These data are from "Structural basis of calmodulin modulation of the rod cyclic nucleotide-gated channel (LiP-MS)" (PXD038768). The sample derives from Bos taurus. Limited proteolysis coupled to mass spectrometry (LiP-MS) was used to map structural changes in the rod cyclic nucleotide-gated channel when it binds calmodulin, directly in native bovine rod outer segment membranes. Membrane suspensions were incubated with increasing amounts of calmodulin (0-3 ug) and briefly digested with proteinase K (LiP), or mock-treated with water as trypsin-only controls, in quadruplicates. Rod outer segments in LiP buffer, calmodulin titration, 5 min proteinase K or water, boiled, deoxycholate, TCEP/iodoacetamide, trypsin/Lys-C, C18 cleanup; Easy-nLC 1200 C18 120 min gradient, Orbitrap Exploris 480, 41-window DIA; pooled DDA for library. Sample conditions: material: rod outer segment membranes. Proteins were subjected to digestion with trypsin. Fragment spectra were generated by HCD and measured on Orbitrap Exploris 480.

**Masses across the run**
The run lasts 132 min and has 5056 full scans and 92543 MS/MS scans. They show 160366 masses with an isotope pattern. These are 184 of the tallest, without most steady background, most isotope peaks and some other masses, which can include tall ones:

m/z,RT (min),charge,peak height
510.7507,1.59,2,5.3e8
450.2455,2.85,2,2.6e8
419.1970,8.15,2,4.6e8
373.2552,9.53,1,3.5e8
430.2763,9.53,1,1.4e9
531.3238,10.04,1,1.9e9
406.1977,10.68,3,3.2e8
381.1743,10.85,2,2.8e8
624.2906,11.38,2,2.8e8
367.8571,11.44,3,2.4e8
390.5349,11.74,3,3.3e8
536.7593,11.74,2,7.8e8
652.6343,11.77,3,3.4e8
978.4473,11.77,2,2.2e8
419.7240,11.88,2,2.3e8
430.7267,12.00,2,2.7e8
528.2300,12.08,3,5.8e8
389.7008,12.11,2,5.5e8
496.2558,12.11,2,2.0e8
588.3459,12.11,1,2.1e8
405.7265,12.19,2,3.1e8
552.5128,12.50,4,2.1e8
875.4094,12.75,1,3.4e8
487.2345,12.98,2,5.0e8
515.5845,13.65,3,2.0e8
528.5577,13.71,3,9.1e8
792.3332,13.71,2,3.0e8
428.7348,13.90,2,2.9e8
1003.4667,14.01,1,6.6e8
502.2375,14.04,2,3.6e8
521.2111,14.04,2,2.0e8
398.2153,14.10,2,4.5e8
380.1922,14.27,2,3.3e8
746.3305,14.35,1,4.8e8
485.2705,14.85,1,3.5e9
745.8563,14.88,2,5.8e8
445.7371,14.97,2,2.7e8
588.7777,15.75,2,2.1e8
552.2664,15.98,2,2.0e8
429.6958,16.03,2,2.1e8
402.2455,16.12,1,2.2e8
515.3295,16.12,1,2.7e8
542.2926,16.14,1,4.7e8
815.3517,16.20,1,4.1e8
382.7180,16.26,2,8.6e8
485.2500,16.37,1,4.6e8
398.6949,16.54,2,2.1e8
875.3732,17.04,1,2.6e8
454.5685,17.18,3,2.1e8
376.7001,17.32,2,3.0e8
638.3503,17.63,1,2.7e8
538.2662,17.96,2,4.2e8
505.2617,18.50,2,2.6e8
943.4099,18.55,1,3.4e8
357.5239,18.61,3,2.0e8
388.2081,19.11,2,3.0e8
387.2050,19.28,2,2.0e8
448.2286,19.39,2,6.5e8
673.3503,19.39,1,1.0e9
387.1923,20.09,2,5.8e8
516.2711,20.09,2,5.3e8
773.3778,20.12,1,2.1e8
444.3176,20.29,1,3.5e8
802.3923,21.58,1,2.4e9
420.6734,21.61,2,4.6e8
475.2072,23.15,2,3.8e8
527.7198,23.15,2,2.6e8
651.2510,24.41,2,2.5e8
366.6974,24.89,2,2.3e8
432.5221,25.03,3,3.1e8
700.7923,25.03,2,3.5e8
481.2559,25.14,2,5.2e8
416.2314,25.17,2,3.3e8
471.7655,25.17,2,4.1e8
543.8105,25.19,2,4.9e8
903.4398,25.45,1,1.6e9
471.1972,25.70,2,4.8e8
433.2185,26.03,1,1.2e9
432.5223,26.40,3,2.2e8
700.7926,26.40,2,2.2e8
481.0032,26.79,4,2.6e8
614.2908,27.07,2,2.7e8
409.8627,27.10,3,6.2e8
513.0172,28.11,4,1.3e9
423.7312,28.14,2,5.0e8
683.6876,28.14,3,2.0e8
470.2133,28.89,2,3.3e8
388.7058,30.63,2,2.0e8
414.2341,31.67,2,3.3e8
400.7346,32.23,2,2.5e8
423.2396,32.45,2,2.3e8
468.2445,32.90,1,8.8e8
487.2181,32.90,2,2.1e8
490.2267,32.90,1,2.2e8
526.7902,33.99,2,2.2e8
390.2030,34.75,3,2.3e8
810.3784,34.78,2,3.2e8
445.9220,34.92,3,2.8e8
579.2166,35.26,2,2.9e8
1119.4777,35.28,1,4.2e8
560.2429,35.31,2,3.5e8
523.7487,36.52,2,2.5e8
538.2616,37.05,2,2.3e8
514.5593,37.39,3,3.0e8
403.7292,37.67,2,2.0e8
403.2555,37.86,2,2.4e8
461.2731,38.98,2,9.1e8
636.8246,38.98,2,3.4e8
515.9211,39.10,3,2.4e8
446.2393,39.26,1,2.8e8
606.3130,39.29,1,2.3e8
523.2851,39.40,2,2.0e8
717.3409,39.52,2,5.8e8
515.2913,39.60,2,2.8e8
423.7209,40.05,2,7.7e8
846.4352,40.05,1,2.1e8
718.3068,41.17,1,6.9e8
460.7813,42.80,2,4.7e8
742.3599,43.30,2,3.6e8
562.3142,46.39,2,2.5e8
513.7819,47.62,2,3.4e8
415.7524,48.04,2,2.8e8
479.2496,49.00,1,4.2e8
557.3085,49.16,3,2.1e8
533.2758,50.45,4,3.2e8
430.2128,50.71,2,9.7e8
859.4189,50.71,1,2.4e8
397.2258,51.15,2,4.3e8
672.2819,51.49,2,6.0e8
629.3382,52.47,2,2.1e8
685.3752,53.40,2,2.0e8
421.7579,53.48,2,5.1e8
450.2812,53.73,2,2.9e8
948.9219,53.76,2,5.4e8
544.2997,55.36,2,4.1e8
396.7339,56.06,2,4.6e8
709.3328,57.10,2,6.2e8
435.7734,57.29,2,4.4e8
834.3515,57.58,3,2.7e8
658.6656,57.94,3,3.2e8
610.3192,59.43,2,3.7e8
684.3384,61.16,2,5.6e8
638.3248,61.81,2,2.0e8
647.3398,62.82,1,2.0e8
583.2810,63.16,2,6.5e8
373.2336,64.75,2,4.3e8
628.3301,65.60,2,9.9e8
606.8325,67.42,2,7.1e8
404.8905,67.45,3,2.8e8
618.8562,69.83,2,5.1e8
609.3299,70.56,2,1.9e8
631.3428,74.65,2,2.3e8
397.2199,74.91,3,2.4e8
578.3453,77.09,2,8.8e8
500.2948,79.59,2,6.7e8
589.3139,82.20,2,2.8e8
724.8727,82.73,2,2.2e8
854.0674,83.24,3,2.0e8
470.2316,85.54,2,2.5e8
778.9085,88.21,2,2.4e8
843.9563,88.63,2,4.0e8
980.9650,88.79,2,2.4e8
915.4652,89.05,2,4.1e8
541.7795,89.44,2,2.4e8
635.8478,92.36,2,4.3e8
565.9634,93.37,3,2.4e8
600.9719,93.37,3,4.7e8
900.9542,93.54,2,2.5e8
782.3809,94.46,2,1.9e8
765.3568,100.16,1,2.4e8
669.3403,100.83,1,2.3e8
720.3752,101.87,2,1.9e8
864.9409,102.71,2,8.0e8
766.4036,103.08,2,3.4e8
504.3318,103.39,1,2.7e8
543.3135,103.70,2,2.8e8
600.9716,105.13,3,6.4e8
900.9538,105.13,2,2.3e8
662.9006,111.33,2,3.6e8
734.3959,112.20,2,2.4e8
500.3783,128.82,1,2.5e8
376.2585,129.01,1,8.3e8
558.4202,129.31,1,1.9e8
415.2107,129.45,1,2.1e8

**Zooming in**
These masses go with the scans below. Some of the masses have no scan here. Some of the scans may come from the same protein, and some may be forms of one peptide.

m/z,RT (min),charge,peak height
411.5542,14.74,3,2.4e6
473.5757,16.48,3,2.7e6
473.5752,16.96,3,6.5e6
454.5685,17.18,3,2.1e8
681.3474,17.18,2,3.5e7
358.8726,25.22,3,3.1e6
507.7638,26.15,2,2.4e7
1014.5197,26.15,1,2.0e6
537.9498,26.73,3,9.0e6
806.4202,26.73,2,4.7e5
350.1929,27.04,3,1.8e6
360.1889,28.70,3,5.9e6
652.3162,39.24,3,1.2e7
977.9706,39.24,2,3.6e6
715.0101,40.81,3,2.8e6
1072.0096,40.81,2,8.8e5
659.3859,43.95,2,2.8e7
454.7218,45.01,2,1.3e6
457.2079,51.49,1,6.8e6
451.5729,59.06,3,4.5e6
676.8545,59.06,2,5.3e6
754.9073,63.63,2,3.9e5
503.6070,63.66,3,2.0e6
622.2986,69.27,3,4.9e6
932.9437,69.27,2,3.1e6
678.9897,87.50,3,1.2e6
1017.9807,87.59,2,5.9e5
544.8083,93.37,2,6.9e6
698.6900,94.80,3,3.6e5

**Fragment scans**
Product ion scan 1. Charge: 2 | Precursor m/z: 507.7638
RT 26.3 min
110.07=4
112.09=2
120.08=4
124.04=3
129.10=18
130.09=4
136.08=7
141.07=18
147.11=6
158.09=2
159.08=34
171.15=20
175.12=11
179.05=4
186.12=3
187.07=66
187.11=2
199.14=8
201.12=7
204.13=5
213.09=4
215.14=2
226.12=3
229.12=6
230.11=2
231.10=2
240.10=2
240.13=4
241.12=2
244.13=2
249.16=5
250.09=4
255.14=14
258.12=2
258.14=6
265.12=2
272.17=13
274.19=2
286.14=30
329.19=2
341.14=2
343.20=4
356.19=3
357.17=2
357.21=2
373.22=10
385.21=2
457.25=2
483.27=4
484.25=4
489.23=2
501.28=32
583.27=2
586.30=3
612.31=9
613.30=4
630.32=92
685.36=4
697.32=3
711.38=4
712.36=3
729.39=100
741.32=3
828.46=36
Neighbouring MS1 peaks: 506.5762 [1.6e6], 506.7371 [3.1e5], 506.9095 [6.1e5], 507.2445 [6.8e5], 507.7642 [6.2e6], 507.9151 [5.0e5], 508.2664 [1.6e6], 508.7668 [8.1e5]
Peak assignments: 729.39 y6, 630.32 y5, 187.07 b2, 828.46 y7, 159.08 a2, 501.28 y4, 286.14 b3, 171.15 internal-VV-CO, 255.14 y2-NH3, 272.17 y2, 175.12 y1, 373.22 y3, 612.31 y5-H2O, 199.14 internal-VV, 201.12 internal-EV-CO, 258.14 a3, 229.12 internal-EV, 483.27 y4-H2O, 613.30 y5-NH3, 484.25 y4-NH3, 711.38 y6-H2O, 356.19 y3-NH3, 712.36 y6-NH3, 385.21 b4, 230.11 internal-QT, 112.09 imm R-NH3, 158.09 y1-NH3, 357.21 a4, 357.17 internal-VEQ
Rank 1: GEVVEQTPR
Probability: 98%
Not ruled out: none in contention
Source protein: a variant or close relative of Cyclic nucleotide-gated channel beta-1 (CNGB1, Q28181)

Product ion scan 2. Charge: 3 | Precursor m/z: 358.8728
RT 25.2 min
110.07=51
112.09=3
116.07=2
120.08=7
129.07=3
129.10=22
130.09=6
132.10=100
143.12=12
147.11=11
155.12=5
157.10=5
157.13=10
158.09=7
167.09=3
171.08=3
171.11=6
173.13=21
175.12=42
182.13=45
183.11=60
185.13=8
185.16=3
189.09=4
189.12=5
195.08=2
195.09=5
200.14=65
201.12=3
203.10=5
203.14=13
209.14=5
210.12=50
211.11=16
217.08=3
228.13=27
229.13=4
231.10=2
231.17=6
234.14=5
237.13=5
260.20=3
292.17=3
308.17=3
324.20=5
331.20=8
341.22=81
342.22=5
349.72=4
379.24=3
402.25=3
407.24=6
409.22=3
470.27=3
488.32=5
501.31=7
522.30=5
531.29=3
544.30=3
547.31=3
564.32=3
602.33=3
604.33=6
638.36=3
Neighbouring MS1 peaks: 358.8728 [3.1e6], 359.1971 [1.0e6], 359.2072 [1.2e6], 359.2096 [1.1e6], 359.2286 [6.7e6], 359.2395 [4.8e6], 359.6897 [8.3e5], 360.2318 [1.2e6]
Peak assignments: 183.11 b2-H2O, 110.07 imm H, 210.12 b4-H2O^2+, 129.10 y1-H2O, 173.13 a2, 147.11 y1, 331.20 y3, 130.09 y1-NH3, 407.24 internal-HVGI, 157.10 y3-H2O^2+, 234.14 y2, 201.12 b2, 292.17 y8^3+, 564.32 y5-NH3, 308.17 internal-GIH, 638.36 y6
Rank 1: TVHVGIHPSK
Probability: 90%
Not ruled out: none in contention
Source protein: Large ribosomal subunit protein uL24 (RPL26, P61257)

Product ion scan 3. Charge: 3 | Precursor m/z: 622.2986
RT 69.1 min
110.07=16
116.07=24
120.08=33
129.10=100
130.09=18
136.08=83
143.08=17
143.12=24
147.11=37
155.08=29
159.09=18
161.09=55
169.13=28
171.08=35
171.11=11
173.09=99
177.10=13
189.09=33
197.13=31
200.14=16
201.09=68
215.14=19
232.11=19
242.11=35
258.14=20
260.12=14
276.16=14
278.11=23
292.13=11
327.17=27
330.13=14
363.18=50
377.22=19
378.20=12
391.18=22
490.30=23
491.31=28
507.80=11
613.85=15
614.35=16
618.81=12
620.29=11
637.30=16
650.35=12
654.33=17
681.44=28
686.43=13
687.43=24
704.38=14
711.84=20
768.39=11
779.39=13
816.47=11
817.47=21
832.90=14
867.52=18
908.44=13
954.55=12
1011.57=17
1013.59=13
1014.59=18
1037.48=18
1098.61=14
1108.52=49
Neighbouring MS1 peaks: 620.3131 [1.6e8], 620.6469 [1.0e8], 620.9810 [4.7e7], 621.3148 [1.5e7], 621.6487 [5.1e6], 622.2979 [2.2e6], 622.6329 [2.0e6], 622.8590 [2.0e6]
Peak assignments: 129.10 y1-H2O, 173.09 a2, 201.09 b2, 1108.52 y9, 147.11 y1, 120.08 imm F, 711.84 y12^2+, 258.14 y2-H2O, 1037.48 y8, 130.09 y1-NH3, 654.33 y11^2+, 330.13 b3, 276.16 y2, 832.90 y14^2+, 779.39 y6, 908.44 y7, 650.35 y5, 618.81 y10^2+, 768.39 y13^2+
Rank 1: AEEIDAKAEEEFNIEK
Probability: 99%
Not ruled out: none in contention
Source protein: V-type proton ATPase subunit E 1 (ATP6V1E1, P11019) (or a close relative)
Likely interfering peptide: RGQILLWSGSK [z=2] - 378.20 y4, 681.44 b6, 867.52 b7, 954.55 b8, 1011.57 b9, 1098.61 b10

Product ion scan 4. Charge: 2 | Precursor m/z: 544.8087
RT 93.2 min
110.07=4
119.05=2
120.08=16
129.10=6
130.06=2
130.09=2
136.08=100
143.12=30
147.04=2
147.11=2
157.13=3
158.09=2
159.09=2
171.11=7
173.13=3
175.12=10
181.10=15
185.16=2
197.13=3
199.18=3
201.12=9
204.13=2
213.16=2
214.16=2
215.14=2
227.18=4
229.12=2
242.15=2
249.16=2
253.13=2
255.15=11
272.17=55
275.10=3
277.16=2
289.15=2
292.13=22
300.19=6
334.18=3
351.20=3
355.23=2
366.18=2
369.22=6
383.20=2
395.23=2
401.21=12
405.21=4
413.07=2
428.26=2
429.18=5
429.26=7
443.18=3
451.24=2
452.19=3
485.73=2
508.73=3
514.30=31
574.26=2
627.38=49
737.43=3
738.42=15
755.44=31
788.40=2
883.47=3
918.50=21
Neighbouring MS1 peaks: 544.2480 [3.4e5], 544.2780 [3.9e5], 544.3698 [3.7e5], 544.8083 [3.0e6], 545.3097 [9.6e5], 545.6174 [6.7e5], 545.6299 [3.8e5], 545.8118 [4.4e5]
Peak assignments: 136.08 imm Y, 272.17 y2, 627.38 y5, 755.44 y6, 514.30 y4, 143.12 a2, 292.13 internal-YQ, 918.50 y7, 738.42 y6-NH3, 401.21 y3, 255.15 y2-NH3, 175.12 y1, 171.11 b2, 369.22 y6-H2O^2+, 227.18 internal-LL, 405.21 internal-LYQ, 334.18 b3, 737.43 y6-H2O, 199.18 internal-LL-CO, 242.15 internal-QL, 214.16 internal-QL-CO, 355.23 internal-QLL, 383.20 y3-H2O, 249.16 internal-LY-CO, 158.09 y1-NH3, 277.16 internal-LY, 451.24 y7-NH3^2+
Rank 1: GLYQLLEPR
Probability: 99%
Not ruled out: none in contention
Source protein: V-type proton ATPase subunit E 1 (ATP6V1E1, P11019)

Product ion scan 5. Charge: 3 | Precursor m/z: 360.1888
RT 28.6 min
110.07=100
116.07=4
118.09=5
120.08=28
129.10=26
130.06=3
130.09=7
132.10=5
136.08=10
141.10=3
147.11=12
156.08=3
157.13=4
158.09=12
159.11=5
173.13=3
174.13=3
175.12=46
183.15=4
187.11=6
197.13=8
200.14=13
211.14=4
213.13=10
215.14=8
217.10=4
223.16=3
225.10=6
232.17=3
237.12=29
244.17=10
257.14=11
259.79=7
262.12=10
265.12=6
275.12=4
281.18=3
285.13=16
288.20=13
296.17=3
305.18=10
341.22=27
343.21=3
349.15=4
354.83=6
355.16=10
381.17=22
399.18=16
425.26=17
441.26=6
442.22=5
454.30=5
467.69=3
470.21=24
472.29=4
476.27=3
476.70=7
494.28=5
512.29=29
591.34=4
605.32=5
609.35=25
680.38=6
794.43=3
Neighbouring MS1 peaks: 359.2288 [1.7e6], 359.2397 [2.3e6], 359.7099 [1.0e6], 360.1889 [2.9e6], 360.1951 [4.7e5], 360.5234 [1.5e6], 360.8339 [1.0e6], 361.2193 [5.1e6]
Peak assignments: 110.07 imm H, 175.12 y1, 512.29 y4, 120.08 imm F, 609.35 y5, 470.21 b4, 381.17 b3-H2O, 425.26 y3, 399.18 b3, 285.13 b2, 288.20 y2, 158.09 y1-NH3, 257.14 a2, 213.13 y3^2+, 305.18 y5^2+, 262.12 internal-FN, 680.38 y6, 225.10 internal-SH, 494.28 y4-H2O, 442.22 a4, 591.34 y5-H2O, 794.43 y7, 296.17 y5-H2O^2+
Rank 1: HFNAPSHIR
Probability: 99%
Not ruled out: none in contention
Source protein: Large ribosomal subunit protein uL24 (RPL26, P61257)

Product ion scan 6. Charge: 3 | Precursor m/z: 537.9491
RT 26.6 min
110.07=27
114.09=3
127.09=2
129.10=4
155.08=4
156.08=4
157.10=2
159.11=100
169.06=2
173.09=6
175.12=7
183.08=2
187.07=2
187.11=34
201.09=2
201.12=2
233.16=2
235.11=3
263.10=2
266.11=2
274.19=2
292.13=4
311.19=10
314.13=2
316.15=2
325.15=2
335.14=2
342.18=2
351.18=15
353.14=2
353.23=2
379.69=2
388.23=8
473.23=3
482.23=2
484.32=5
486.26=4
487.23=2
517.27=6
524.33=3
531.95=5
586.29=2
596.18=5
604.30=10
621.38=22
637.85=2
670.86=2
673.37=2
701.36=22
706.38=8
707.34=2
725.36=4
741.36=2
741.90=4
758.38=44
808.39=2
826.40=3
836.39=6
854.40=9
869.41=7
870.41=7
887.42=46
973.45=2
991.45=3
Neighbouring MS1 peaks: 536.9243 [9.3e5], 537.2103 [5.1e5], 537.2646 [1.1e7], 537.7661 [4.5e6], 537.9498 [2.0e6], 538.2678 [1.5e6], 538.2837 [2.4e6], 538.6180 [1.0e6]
Peak assignments: 110.07 imm H, 621.38 y5, 311.19 y5^2+, 854.40 b8, 706.38 y12^2+, 836.39 b8-H2O, 173.09 a2, 531.95 prec-H2O^3+, 156.08 y1, 741.90 y13^2+, 725.36 b7, 826.40 a8, 524.33 y4, 991.45 b9, 325.15 b4-H2O, 201.09 b2, 487.23 b9-H2O^2+, 973.45 b9-H2O, 482.23 b5-NH3, 353.23 internal-PVR, 670.86 y11^2+, 183.08 b2-H2O, 707.34 b7-H2O
Rank 1: EAAARPEEHPVRIH
Probability: 99%
Not ruled out: none in contention
Source protein: a variant or close relative of Cyclic nucleotide-gated channel beta-1 (CNGB1, Q28181)

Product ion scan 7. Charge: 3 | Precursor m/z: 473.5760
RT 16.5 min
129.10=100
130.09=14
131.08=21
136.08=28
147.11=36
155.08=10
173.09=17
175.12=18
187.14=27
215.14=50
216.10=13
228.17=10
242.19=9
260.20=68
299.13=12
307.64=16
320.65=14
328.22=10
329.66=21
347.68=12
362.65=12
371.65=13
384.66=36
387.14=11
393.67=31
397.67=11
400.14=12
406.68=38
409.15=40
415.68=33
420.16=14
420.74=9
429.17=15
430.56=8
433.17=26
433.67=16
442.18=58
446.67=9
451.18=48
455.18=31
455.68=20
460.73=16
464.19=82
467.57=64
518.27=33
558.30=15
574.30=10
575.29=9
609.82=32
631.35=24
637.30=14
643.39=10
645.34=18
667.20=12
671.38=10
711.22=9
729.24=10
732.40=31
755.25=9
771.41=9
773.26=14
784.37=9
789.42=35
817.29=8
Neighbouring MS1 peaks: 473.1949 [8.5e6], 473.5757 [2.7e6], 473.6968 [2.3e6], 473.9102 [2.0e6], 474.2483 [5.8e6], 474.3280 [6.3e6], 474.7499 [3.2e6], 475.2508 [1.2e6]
Peak assignments: 467.57 prec-H2O^3+, 609.82 y10^2+, 175.12 y1, 645.34 y11^2+, 173.09 a2, 460.73 y7^2+, 347.68 y5^2+, 574.30 y9^2+, 430.56 y11^3+
Rank 1: EAAARPEEH[Carbamidomethyl]PVR
Probability: 35%
Not ruled out: EAAARPEE[Carbamidomethyl]HPVR (5%)
Source protein: a variant or close relative of Cyclic nucleotide-gated channel beta-1 (CNGB1, Q28181), if the peptide is right

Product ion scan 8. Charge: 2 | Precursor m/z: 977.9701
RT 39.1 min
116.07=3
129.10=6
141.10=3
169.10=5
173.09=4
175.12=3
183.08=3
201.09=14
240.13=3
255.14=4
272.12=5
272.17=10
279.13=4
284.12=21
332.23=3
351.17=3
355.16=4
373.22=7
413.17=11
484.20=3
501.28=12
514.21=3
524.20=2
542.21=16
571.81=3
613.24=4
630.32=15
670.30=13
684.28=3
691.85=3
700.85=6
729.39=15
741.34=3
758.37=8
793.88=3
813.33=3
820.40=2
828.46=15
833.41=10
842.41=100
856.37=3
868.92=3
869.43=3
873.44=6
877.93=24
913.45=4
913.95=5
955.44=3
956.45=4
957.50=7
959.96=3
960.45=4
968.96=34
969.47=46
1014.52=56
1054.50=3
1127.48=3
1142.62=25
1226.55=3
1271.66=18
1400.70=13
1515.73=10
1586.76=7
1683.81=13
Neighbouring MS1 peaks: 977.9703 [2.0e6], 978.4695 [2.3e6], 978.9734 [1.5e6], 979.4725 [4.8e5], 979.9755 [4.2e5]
Relative to scan 1, this peptide measures about 940.41 Da heavier. The peaks in common include that scan's y1, y2, y3, y4, y5, y6 and y7. Moved by the same mass: that scan's b2 to 1127.48 (b11 here), b3 to 1226.55 (b12 here).
Peak assignments: 842.41 y15^2+, 1014.52 y9, 969.47 prec-NH3^2+, 968.96 prec-H2O^2+, 1142.62 y10, 877.93 y16^2+, 284.12 internal-PAD, 1271.66 y11, 542.21 internal-PADEE, 630.32 y5, 729.39 y6, 828.46 y7, 201.09 b2, 1683.81 y15, 1400.70 y12, 670.30 internal-PADEEK, 501.28 y4, 413.17 internal-PADE, 272.17 y2, 1515.73 y13, 833.41 y15-H2O^2+, 758.37 y13^2+, 957.50 y8, 373.22 y3, 1586.76 y14, 700.85 y12^2+, 913.95 y17^2+ 13C, 272.12 b3, 169.10 internal-AP, 255.14 y2-NH3, 173.09 a2, 913.45 y17^2+, 355.16 internal-APAD, 869.43 y16-H2O^2+ 13C, 141.10 internal-AP-CO, 1127.48 b11, 571.81 y10^2+, 175.12 y1, 813.33 b8, 183.08 b2-H2O, 684.28 b7, 351.17 b4-H2O, 691.85 y12-H2O^2+, 793.88 y14^2+, 868.92 y16-H2O^2+, 240.13 internal-AAP, 1226.55 b12
Rank 1: EAAPADEEKGEVVEQTPR
Probability: 99%
Not ruled out: none in contention
Source protein: a variant or close relative of Cyclic nucleotide-gated channel beta-1 (CNGB1, Q28181)

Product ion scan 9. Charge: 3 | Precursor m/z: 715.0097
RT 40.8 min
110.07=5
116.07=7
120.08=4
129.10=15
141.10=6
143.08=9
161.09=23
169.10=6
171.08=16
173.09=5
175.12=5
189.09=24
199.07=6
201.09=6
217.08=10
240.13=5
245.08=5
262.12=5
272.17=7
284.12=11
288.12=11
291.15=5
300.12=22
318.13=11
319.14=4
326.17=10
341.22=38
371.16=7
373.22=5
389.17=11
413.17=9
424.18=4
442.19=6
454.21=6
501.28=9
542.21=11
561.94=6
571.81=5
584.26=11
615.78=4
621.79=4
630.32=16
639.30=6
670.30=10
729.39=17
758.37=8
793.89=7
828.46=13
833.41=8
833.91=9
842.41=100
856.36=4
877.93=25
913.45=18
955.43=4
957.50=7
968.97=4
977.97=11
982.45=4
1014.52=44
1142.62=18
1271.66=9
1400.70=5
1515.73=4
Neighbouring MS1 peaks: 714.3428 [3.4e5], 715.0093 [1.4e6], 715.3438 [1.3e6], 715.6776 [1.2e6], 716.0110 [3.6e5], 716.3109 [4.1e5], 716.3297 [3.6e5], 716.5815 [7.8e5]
Compared with scan 8, this peptide measures about 188.08 Da heavier. Recurring here: that scan's y11, y12, y13, y13^2+, y14^2+, y15^2+, y16^2+ and y17^2+. Moved by the same mass: scan 8's b2 to 389.17 (b4 here).
Peak assignments: 842.41 y15^2+, 1014.52 y9, 877.93 y16^2+, 189.09 b2, 161.09 a2, 300.12 b3-H2O, 913.45 y17^2+, 1142.62 y10, 729.39 y6, 171.08 b2-H2O, 630.32 y5, 828.46 y7, 284.12 internal-PAD, 288.12 internal-SEA, 389.17 b4, 977.97 y18^2+, 542.21 internal-PADEE, 318.13 b3, 217.08 internal-SE, 670.30 internal-PADEEK, 1271.66 y11, 501.28 y4, 833.91 y15-NH3^2+, 143.08 internal-AA, 413.17 internal-PADE, 758.37 y13^2+, 833.41 y15-H2O^2+, 272.17 y2, 957.50 y8, 793.89 y14^2+, 371.16 b4-H2O, 442.19 b5-H2O, 201.09 internal-EA, 199.07 internal-SE-H2O, 169.10 internal-AP, 141.10 internal-AP-CO, 1400.70 y12, 571.81 y10^2+, 175.12 y1, 173.09 internal-EA-CO, 240.13 internal-AAP, 373.22 y3, 245.08 internal-DE, 968.97 y18-H2O^2+, 1515.73 y13
Rank 1: TSEAAPADEEKGEVVEQTPR
Probability: 99%
Not ruled out: none in contention
Source protein: a variant or close relative of Cyclic nucleotide-gated channel beta-1 (CNGB1, Q28181)

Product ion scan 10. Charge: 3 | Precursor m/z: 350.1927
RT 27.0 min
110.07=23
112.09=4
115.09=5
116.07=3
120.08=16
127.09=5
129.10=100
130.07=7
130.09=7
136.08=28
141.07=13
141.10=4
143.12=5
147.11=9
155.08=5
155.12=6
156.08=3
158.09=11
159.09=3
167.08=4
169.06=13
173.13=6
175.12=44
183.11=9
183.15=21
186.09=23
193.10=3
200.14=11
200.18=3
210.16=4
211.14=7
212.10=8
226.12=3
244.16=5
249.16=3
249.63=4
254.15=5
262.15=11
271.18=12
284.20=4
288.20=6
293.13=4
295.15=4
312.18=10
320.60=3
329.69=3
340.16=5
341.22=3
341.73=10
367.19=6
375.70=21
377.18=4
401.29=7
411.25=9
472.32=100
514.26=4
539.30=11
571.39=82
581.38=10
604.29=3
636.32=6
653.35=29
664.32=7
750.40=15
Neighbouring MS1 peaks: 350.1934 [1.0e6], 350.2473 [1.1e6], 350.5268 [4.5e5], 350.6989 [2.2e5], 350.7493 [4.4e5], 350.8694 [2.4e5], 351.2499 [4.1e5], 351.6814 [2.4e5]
Peak assignments: 175.12 y1, 653.35 y5, 110.07 imm H, 186.09 b2, 375.70 y6^2+, 750.40 y6, 169.06 b2-NH3, 271.18 a3, 539.30 y4, 158.09 a2, 312.18 y2, 411.25 y3, 636.32 y5-NH3, 367.19 y6-NH3^2+, 340.16 internal-PNQ, 112.09 imm R-NH3, 295.15 y2-NH3
Rank 1: ANLPNQVHR
Probability: 99%
Not ruled out: none in contention
Source protein: Septin-2 (SEPTIN2, Q2NKY7)

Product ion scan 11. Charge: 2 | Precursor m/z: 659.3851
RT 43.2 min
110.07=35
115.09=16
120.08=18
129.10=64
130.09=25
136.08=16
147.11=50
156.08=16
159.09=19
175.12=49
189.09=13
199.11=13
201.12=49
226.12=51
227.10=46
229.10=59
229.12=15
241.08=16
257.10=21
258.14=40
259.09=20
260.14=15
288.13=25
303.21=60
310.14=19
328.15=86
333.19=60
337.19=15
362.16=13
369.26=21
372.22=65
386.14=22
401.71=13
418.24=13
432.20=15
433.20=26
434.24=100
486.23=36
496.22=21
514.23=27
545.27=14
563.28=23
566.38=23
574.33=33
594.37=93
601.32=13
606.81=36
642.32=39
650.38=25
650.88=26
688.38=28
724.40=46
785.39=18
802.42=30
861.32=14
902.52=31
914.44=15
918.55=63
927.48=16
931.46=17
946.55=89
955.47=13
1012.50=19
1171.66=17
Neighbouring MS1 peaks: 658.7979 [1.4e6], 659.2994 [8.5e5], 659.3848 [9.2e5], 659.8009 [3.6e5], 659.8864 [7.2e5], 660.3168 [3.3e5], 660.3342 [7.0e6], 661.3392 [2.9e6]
Peak assignments: 594.37 b5, 946.55 b9, 372.22 y3, 129.10 y1-H2O, 918.55 a9, 147.11 y1, 724.40 y7, 258.14 y2-NH3, 650.88 prec-NH3^2+, 130.09 y1-NH3, 650.38 prec-H2O^2+, 566.38 a5, 369.26 b3, 1171.66 b11
Rank 1: RVLPQPPGTPQK
Probability: 60%
Not ruled out: none in contention
Source protein: Cyclic nucleotide-gated channel beta-1 (CNGB1, Q28181), if the peptide is right

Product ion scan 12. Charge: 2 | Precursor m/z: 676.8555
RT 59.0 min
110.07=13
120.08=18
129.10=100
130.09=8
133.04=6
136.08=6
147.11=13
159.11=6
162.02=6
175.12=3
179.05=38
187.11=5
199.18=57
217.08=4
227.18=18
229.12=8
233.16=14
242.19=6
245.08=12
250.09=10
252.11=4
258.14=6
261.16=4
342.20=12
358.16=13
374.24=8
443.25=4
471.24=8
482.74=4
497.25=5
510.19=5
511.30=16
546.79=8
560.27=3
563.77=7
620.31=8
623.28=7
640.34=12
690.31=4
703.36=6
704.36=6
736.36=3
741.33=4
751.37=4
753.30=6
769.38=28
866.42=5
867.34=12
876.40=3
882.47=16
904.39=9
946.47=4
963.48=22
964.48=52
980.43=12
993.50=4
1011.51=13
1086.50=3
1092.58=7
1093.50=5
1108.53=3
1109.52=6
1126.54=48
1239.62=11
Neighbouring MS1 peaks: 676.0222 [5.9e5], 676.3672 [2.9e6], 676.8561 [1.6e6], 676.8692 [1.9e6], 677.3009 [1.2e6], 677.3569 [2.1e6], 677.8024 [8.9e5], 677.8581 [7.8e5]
Peak assignments: 129.10 y1-H2O, 199.18 a2, 1126.54 y9, 769.38 y6, 227.18 b2, 511.30 y4, 882.47 y7, 147.11 y1, 1011.51 y8, 110.07 imm H, 358.16 internal-LDE, 245.08 internal-DE, 342.20 b3, 640.34 y5, 1239.62 y10, 620.31 y10^2+, 130.09 y1-NH3, 374.24 y3, 471.24 b4, 229.12 internal-LD, 563.77 y9^2+, 242.19 y2-H2O, 1109.52 y9-NH3, 510.19 internal-EEHN, 497.25 y8-H2O^2+, 217.08 internal-DE-CO, 252.11 internal-HN, 443.25 a4, 993.50 y8-H2O, 751.37 y6-H2O, 1108.53 y9-H2O
Rank 1: ILDEIEEHNIK
Probability: 99%
Not ruled out: none in contention
Source protein: Septin-2 (SEPTIN2, Q2NKY7)

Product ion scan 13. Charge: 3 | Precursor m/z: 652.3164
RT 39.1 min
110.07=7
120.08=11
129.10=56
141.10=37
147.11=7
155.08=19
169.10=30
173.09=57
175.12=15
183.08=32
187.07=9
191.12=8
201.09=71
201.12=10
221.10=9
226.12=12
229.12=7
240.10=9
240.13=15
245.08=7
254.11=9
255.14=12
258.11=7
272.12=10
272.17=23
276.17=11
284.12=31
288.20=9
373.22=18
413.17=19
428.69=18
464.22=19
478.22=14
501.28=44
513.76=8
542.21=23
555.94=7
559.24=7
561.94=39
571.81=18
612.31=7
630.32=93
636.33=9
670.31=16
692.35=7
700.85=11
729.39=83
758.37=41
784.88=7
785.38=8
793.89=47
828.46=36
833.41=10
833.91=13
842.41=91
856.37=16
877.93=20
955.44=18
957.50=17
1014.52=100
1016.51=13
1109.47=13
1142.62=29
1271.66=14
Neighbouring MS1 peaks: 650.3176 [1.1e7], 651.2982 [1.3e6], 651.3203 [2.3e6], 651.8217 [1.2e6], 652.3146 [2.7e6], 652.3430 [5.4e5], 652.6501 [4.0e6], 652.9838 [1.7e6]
Same neutral mass as scan 8, at another charge and at about the same time. Recurring here: that scan's y10, y10^2+, y11, y12^2+, y13^2+, y14^2+, y15^2+ and y16^2+.
Peak assignments: 1014.52 y9, 630.32 y5, 842.41 y15^2+, 729.39 y6, 201.09 b2, 173.09 a2, 793.89 y14^2+, 501.28 y4, 758.37 y13^2+, 561.94 y15^3+, 141.10 internal-AP-CO, 828.46 y7, 183.08 b2-H2O, 284.12 internal-PAD, 169.10 internal-AP, 1142.62 y10, 272.17 y2, 542.21 internal-PADEE, 877.93 y16^2+, 413.17 internal-PADE, 571.81 y10^2+, 373.22 y3, 957.50 y8, 670.31 internal-PADEEK, 240.13 internal-AAP, 175.12 y1, 1271.66 y11, 833.91 y15-NH3^2+, 1109.47 b11-H2O, 255.14 y2-NH3, 700.85 y12^2+, 833.41 y15-H2O^2+, 272.12 b3, 201.12 internal-EV-CO, 187.07 internal-AD, 240.10 internal-EQ-H2O, 636.33 y11^2+, 254.11 b3-H2O, 785.38 y14-NH3^2+, 245.08 internal-DE, 784.88 y14-H2O^2+, 229.12 internal-EV, 258.11 internal-EQ, 612.31 y5-H2O
Rank 1: EAAPADEEKGEVVEQTPR
Probability: 99%
Not ruled out: none in contention
Source protein: a variant or close relative of Cyclic nucleotide-gated channel beta-1 (CNGB1, Q28181)

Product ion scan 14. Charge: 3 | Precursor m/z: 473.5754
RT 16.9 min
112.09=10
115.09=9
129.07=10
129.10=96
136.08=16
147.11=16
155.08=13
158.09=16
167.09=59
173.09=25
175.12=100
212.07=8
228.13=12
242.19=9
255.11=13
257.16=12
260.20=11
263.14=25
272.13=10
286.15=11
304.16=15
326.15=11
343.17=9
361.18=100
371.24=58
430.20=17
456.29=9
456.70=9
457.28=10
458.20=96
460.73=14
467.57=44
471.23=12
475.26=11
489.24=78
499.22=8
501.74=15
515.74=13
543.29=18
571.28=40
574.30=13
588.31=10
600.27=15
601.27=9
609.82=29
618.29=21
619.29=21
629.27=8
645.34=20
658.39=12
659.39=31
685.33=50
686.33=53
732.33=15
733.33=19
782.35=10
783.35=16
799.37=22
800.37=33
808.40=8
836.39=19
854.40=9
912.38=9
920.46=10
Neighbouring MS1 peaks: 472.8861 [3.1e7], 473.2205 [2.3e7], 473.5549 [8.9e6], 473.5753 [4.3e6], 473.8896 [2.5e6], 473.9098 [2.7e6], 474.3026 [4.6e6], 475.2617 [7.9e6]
Compared with scan 6, this peptide measures about 193.12 Da lighter. Recurring here: that scan's b8. Moved by the same mass, divided by the ion's charge: that scan's y11^2+ to 574.30 (y9^2+ here), y12^2+ to 609.82 (y10^2+ here), y13^2+ to 645.34 (y11^2+ here).
Peak assignments: 175.12 y1, 371.24 y3, 467.57 prec-H2O^3+, 609.82 y10^2+, 173.09 a2, 645.34 y11^2+, 836.39 b8-H2O, 158.09 y1-NH3, 460.73 y7^2+, 574.30 y9^2+, 515.74 b9-H2O^2+, 257.16 y2-NH3, 112.09 imm R-NH3, 920.46 y7, 854.40 b8
Rank 1: EAAARPEEH[Carbamidomethyl]PVR
Probability: 90%
Not ruled out: none in contention
Source protein: a variant or close relative of Cyclic nucleotide-gated channel beta-1 (CNGB1, Q28181)

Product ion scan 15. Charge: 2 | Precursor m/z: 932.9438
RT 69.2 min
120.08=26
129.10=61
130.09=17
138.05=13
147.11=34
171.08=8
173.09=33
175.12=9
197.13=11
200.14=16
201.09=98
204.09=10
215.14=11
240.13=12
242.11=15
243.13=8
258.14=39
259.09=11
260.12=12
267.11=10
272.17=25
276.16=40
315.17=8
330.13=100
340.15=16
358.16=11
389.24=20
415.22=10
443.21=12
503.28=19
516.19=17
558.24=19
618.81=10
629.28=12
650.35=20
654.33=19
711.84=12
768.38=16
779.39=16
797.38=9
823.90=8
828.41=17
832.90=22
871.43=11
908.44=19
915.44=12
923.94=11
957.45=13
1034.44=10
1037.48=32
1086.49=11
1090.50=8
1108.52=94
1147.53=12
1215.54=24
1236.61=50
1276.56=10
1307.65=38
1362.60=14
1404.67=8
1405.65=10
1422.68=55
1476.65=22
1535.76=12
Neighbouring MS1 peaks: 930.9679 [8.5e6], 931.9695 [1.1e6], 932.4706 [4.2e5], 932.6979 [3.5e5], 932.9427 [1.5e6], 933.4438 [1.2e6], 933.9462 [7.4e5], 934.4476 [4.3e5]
The same neutral mass as scan 3, at another charge and at about the same time. Shared peaks include scan 3's y7, y8, y9, y10^2+, y11^2+, y12^2+, y13^2+ and y14^2+.
Peak assignments: 330.13 b3, 201.09 b2, 1108.52 y9, 129.10 y1-H2O, 1422.68 y12, 1236.61 y10, 276.16 y2, 258.14 y2-H2O, 1307.65 y11, 147.11 y1, 173.09 a2, 1037.48 y8, 120.08 imm F, 1215.54 b11, 1476.65 b13, 832.90 y14^2+, 389.24 y3, 650.35 y5, 558.24 b5, 503.28 y4, 654.33 y11^2+, 908.44 y7, 828.41 b8, 130.09 y1-NH3, 200.14 internal-AK, 340.15 internal-EID-H2O, 768.38 y13^2+, 779.39 y6, 1362.60 b12, 957.45 b9, 711.84 y12^2+, 1535.76 y13, 443.21 b4, 629.28 b6, 215.14 internal-EI-CO, 923.94 prec-H2O^2+, 1086.49 b10, 358.16 internal-EID, 259.09 internal-EE, 415.22 a4, 1405.65 y12-NH3, 618.81 y10^2+, 1090.50 y9-H2O, 315.17 internal-DAK, 1404.67 y12-H2O, 243.13 internal-EI, 823.90 y14-H2O^2+
Rank 1: AEEIDAKAEEEFNIEK
Probability: 99%
Not ruled out: none in contention
Source protein: V-type proton ATPase subunit E 1 (ATP6V1E1, P11019) (or a close relative)

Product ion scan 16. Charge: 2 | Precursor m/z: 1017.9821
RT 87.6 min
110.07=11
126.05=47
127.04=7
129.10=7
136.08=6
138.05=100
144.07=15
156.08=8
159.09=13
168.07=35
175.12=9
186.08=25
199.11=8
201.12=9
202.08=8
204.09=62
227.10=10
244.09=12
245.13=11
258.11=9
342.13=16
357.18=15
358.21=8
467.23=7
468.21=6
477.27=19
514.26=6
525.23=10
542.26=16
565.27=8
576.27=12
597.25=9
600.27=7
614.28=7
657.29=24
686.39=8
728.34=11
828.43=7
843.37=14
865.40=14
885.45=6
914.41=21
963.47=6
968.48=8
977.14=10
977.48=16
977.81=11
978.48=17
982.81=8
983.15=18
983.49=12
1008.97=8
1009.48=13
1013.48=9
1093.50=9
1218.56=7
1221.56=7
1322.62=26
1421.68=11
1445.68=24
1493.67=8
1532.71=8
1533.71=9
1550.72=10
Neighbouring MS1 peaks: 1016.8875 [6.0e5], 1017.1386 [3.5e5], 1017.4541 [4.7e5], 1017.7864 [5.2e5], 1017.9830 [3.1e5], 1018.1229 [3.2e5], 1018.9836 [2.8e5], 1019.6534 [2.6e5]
Peak assignments: 1322.62 y10, 978.48 y7, 357.18 b3, 865.40 y6, 1009.48 prec-H2O^2+ 13C, 244.09 b2, 728.34 y5, 1421.68 y11, 110.07 imm H, 1550.72 y12, 1093.50 y8, 1533.71 y12-H2O 13C, 175.12 y1, 597.25 b5-NH3, 1008.97 prec-H2O^2+, 1532.71 y12-H2O, 565.27 y4, 614.28 b5, 467.23 b4-H2O, 1221.56 y9, 136.08 imm Y, 468.21 b4-NH3
Rank 1: QDLQEVTQDLHYENFR
Probability: 99%
Not ruled out: none in contention
Source protein: Septin-2 (SEPTIN2, Q2NKY7)

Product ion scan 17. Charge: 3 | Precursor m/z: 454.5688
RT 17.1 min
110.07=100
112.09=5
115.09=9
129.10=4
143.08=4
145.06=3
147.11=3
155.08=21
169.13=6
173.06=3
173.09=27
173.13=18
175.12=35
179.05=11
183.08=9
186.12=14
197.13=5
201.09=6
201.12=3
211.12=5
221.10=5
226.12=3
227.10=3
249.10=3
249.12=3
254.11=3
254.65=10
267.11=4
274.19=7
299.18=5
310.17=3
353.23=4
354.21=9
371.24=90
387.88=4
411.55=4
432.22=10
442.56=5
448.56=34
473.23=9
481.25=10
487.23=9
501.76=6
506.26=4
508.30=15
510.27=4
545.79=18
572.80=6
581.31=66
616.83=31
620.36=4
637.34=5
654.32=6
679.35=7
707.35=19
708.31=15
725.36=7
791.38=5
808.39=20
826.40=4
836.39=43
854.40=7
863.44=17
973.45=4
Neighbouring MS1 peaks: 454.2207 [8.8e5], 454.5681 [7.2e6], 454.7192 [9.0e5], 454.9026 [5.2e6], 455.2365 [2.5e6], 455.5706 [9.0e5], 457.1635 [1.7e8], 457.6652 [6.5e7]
Relative to scan 14, this peptide measures about 57.02 Da lighter. The peaks in common include scan 14's b8, y1 and y3. Moved by the same mass, divided by the ion's charge: scan 14's y7 to 863.44, y7^2+ to 432.22, y9^2+ to 545.79, y10^2+ to 581.31, y11^2+ to 616.83.
Peak assignments: 110.07 imm H, 371.24 y3, 581.31 y10^2+, 836.39 b8-H2O, 175.12 y1, 448.56 prec-H2O^3+, 616.83 y11^2+, 173.09 a2, 707.35 b7-H2O, 545.79 y9^2+, 863.44 y7, 508.30 y4, 186.12 y3^2+, 432.22 y7^2+, 254.65 y4^2+, 481.25 b5-H2O, 183.08 b2-H2O, 354.21 y3-NH3, 487.23 b9-H2O^2+, 115.09 internal-AA-CO, 274.19 y2, 854.40 b8, 725.36 b7, 501.76 y8-NH3^2+, 201.09 b2, 572.80 y10-NH3^2+, 169.13 internal-PV-CO, 197.13 internal-PV, 299.18 internal-AAR, 637.34 y5, 112.09 imm R-NH3, 143.08 internal-AA, 411.55 y11^3+, 510.27 y8^2+, 826.40 a8, 353.23 y3-H2O, 387.88 y10^3+, 973.45 b9-H2O, 267.11 internal-EH, 249.10 internal-EH-H2O, 254.11 b3-H2O, 310.17 y5-H2O^2+, 227.10 internal-PE
Rank 1: EAAARPEEHPVR
Probability: 99%
Not ruled out: none in contention
Source protein: a variant or close relative of Cyclic nucleotide-gated channel beta-1 (CNGB1, Q28181)

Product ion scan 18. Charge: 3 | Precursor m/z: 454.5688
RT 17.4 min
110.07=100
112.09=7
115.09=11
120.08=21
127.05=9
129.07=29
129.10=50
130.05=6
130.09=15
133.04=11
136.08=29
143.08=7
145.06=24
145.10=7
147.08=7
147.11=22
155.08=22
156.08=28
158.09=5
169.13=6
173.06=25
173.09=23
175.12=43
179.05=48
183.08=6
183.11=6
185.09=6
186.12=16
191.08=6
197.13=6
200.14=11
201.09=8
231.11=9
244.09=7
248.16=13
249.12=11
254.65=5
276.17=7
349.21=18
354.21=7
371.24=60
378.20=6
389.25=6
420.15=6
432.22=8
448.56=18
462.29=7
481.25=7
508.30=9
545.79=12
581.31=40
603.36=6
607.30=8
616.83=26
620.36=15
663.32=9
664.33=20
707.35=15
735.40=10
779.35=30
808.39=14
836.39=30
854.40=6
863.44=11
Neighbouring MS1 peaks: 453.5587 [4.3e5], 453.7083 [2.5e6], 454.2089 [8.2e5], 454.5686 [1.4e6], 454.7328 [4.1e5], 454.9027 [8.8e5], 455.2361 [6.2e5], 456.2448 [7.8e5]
Same precursor as scan 17 and at about the same time. The peaks in common include that scan's y3^2+, y4, y4^2+, y7, y7^2+, y9^2+, y10^2+ and y11^2+.
Peak assignments: 110.07 imm H, 371.24 y3, 175.12 y1, 581.31 y10^2+, 836.39 b8-H2O, 616.83 y11^2+, 173.09 a2, 448.56 prec-H2O^3+, 186.12 y3^2+, 707.35 b7-H2O, 545.79 y9^2+, 863.44 y7, 115.09 internal-AA-CO, 508.30 y4, 201.09 b2, 432.22 y7^2+, 112.09 imm R-NH3, 481.25 b5-H2O, 354.21 y3-NH3, 143.08 internal-AA, 197.13 internal-PV, 183.08 b2-H2O, 169.13 internal-PV-CO, 854.40 b8, 158.09 y1-NH3, 254.65 y4^2+
Rank 1: EAAARPEEHPVR
Probability: 99%
Not ruled out: none in contention
Source protein: a variant or close relative of Cyclic nucleotide-gated channel beta-1 (CNGB1, Q28181)

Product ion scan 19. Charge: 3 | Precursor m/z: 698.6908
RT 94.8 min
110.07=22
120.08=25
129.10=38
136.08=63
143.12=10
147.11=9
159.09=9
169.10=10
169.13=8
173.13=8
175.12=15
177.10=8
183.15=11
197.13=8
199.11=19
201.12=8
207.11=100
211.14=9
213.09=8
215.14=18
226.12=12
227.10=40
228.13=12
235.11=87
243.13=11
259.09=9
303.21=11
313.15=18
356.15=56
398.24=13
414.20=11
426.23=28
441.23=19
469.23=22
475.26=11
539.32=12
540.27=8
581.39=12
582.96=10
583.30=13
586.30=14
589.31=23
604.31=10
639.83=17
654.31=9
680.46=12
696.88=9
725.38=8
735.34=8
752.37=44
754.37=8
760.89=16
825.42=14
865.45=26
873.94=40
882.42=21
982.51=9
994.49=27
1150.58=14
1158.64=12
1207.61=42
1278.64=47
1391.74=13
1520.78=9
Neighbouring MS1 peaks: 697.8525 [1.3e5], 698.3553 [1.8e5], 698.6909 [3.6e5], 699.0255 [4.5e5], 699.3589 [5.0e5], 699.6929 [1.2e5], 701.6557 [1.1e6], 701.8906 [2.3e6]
Peak assignments: 207.11 a2, 235.11 b2, 136.08 imm Y, 356.15 internal-PEE, 1278.64 y12, 752.37 y6, 1207.61 y11, 873.94 y16^2+, 227.10 internal-PE, 129.10 y1-H2O, 994.49 y8, 865.45 y7, 589.31 y5, 469.23 internal-LPEE, 199.11 internal-PE-CO, 215.14 internal-EI-CO, 639.83 y12^2+, 760.89 y14^2+, 1150.58 y10, 825.42 y15^2+, 1391.74 y13, 583.30 y16^3+ 13C, 475.26 y4, 243.13 internal-EI, 303.21 y2, 183.15 internal-LP-CO, 582.96 y16^3+, 604.31 y11^2+, 259.09 internal-EE, 1520.78 y14, 147.11 y1, 211.14 internal-LP, 540.27 internal-PEEIA, 735.34 y6-NH3
Rank 1: AYLPEEIAGGVEIYNGDRK
Probability: 99%
Not ruled out: none in contention
Source protein: V-type proton ATPase subunit E 1 (ATP6V1E1, P11019)

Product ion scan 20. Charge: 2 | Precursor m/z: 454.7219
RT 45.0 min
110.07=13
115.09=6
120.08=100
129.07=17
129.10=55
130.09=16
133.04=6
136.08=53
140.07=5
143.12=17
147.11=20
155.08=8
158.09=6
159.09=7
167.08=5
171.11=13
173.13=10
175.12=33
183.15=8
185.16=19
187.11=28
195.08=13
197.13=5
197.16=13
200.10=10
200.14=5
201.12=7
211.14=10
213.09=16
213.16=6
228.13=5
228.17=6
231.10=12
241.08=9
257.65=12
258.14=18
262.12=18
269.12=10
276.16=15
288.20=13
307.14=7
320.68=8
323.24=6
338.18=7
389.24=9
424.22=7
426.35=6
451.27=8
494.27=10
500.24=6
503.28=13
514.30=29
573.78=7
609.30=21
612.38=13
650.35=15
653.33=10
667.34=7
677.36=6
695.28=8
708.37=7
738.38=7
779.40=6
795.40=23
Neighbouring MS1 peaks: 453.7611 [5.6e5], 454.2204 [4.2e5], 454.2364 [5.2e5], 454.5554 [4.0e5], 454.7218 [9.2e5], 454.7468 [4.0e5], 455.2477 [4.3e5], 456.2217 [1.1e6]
Compared with scan 15, the neutral mass is about 956.44 Da lighter. The peaks in common include scan 15's y1, y2, y3, y4 and y5.
Peak assignments: 120.08 imm F, 129.10 y1-H2O, 147.11 y1, 258.14 y2-H2O, 130.09 y1-NH3, 650.35 y5, 276.16 y2, 503.28 y4, 231.10 a2, 241.08 b2-H2O, 389.24 y3
Rank 1: EEFNIEK
Probability: 99%
Not ruled out: none in contention
Source protein: V-type proton ATPase subunit E 1 (ATP6V1E1, P11019) (or a close relative)

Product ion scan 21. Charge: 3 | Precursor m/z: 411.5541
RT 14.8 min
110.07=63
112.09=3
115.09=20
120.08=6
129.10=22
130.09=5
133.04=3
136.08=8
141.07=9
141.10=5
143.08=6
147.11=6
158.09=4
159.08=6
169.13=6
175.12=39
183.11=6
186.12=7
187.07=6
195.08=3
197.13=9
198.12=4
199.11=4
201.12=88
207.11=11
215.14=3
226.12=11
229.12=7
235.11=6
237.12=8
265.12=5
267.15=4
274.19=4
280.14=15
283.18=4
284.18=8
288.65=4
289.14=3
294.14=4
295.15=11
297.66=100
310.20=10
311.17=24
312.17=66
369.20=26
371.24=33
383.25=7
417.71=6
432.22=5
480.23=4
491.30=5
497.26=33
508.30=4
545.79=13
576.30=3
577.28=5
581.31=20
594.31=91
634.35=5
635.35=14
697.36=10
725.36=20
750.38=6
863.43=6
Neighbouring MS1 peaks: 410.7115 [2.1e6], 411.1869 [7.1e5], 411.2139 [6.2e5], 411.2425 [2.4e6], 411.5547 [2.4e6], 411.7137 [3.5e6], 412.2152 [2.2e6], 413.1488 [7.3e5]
Compared with scan 17, this peptide measures about 129.04 Da lighter. The peaks in common include that scan's y2, y3, y3^2+, y4, y7, y7^2+, y9^2+ and y10^2+. Moved by the same mass: scan 17's b8 to 725.36 (b7 here).
Peak assignments: 110.07 imm H, 175.12 y1, 371.24 y3, 725.36 b7, 581.31 y10^2+, 115.09 a2, 545.79 y9^2+, 697.36 a7, 186.12 y3^2+, 143.08 b2, 863.43 y7, 432.22 y7^2+, 158.09 y1-NH3, 508.30 y4, 274.19 y2, 112.09 imm R-NH3
Rank 1: AAARPEEHPVR
Probability: 99%
Not ruled out: none in contention
Source protein: a variant or close relative of Cyclic nucleotide-gated channel beta-1 (CNGB1, Q28181)

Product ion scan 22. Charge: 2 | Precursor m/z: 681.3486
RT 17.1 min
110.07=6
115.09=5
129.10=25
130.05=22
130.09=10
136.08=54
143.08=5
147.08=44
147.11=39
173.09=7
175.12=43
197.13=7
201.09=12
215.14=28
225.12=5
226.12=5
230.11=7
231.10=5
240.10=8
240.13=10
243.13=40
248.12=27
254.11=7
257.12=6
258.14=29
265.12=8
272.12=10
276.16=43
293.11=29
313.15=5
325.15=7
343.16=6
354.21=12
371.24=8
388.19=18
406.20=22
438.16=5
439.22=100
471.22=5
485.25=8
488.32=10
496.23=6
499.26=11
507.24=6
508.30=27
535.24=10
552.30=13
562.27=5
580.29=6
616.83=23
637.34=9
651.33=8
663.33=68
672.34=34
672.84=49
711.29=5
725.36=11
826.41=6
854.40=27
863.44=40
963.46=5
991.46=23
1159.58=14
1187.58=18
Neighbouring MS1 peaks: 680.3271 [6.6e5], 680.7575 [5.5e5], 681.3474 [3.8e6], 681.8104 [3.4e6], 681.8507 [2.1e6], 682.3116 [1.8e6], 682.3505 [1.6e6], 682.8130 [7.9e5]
Same neutral mass as scan 17, at another charge and at about the same time. Recurring here: scan 17's b7, b8, y1, y3, y4, y5, y7 and y11^2+.
Peak assignments: 672.84 prec-NH3^2+, 175.12 y1, 863.44 y7, 672.34 prec-H2O^2+, 854.40 b8, 508.30 y4, 991.46 b9, 616.83 y11^2+, 1187.58 b11, 1159.58 a11, 201.09 b2, 354.21 y3-NH3, 499.26 b5, 725.36 b7, 272.12 b3, 637.34 y5, 371.24 y3, 325.15 b4-H2O, 173.09 a2, 254.11 b3-H2O, 496.23 b9^2+, 343.16 b4, 826.41 a8, 110.07 imm H, 963.46 a9
Rank 1: EAAARPEEHPVR
Probability: 99%
Not ruled out: none in contention
Source protein: a variant or close relative of Cyclic nucleotide-gated channel beta-1 (CNGB1, Q28181)

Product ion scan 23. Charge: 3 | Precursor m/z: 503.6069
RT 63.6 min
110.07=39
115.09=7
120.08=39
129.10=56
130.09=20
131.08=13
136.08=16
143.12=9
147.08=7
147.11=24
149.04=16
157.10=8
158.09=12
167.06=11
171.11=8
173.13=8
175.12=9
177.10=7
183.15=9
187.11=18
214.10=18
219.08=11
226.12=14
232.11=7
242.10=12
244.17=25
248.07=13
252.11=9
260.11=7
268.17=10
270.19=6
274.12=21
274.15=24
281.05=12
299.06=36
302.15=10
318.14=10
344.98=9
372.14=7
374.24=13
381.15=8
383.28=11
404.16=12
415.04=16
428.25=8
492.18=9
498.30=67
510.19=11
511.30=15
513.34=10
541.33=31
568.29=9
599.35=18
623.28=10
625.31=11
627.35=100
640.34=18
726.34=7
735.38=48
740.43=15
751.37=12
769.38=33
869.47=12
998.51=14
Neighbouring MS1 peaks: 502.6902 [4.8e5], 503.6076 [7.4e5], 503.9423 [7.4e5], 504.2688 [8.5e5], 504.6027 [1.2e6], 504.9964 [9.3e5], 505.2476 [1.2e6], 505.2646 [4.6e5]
Relative to scan 12, the neutral mass is about 156.10 Da heavier. The peaks in common include that scan's y1, y3, y4, y5 and y6. Moved by the same mass: that scan's b2 to 383.28 (b3 here), b3 to 498.30 (b4 here), b4 to 627.35 (b5 here).
Peak assignments: 627.35 b5, 498.30 b4, 129.10 y1-H2O, 110.07 imm H, 769.38 y6, 147.11 y1, 130.09 y1-NH3, 599.35 a5, 640.34 y5, 511.30 y4, 740.43 b6, 998.51 b8, 374.24 y3, 751.37 y6-H2O, 869.47 b7, 625.31 b10^2+, 510.19 internal-EEHN, 383.28 b3, 568.29 b9^2+, 381.15 internal-EHN, 270.19 b2
Rank 1: RILDEIEEHNIK
Probability: 99%
Not ruled out: none in contention
Source protein: Septin-2 (SEPTIN2, Q2NKY7)

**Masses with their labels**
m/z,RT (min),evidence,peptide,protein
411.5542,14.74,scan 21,AAARPEEHPVR,a variant or close relative of CNGB1
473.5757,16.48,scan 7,EAAARPEEH[Carbamidomethyl]PVR (only a guess),"a variant or close relative of CNGB1, if the peptide is right"
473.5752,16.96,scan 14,EAAARPEEH[Carbamidomethyl]PVR,a variant or close relative of CNGB1
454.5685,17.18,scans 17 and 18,EAAARPEEHPVR,a variant or close relative of CNGB1
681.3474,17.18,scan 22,EAAARPEEHPVR,a variant or close relative of CNGB1
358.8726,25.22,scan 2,TVHVGIHPSK,RPL26
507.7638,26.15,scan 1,GEVVEQTPR,a variant or close relative of CNGB1
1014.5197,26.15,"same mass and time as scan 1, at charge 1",GEVVEQTPR,a variant or close relative of CNGB1
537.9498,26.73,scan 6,EAAARPEEHPVRIH,a variant or close relative of CNGB1
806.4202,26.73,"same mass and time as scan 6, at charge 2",EAAARPEEHPVRIH,a variant or close relative of CNGB1
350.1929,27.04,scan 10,ANLPNQVHR,SEPTIN2
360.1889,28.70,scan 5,HFNAPSHIR,RPL26
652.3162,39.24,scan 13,EAAPADEEKGEVVEQTPR,a variant or close relative of CNGB1
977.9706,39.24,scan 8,EAAPADEEKGEVVEQTPR,a variant or close relative of CNGB1
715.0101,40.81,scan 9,TSEAAPADEEKGEVVEQTPR,a variant or close relative of CNGB1
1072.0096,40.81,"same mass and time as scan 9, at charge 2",TSEAAPADEEKGEVVEQTPR,a variant or close relative of CNGB1
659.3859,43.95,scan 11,RVLPQPPGTPQK (uncertain),"CNGB1, if the peptide is right"
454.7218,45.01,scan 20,EEFNIEK,ATP6V1E1 (or a close relative)
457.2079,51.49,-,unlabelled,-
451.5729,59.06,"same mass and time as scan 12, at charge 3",ILDEIEEHNIK,SEPTIN2
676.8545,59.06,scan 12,ILDEIEEHNIK,SEPTIN2
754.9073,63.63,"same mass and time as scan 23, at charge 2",RILDEIEEHNIK,SEPTIN2
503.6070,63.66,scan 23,RILDEIEEHNIK,SEPTIN2
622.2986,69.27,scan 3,AEEIDAKAEEEFNIEK,ATP6V1E1 (or a close relative)
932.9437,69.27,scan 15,AEEIDAKAEEEFNIEK,ATP6V1E1 (or a close relative)
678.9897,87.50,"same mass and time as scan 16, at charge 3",QDLQEVTQDLHYENFR,SEPTIN2
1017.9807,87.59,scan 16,QDLQEVTQDLHYENFR,SEPTIN2
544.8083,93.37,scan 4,GLYQLLEPR,ATP6V1E1
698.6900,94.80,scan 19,AYLPEEIAGGVEIYNGDRK,ATP6V1E1

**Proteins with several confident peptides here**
- Scans 1, 6, 8, 9, 13, 14, 17, 18, 21 and 22: 6 peptides of Cyclic nucleotide-gated channel beta-1 (CNGB1, Q28181) or of its close relatives. Scans 7 and 11 may belong here too.
- Scans 2 and 5: 2 peptides of Large ribosomal subunit protein uL24 (RPL26, P61257). These scans cover residues 18-26 and 94-103 of its 145 residues.
- Scans 3, 4, 15, 19 and 20: 4 peptides of V-type proton ATPase subunit E 1 (ATP6V1E1, P11019). These scans cover residues 27-42, 123-131 and 171-189 of its 226 residues. 2 of the peptides could also come from a close relative.
- Scans 10, 12, 16 and 23: 4 peptides of Septin-2 (SEPTIN2, Q2NKY7). These scans cover residues 21-29, 198-209 and 285-300 of its 361 residues.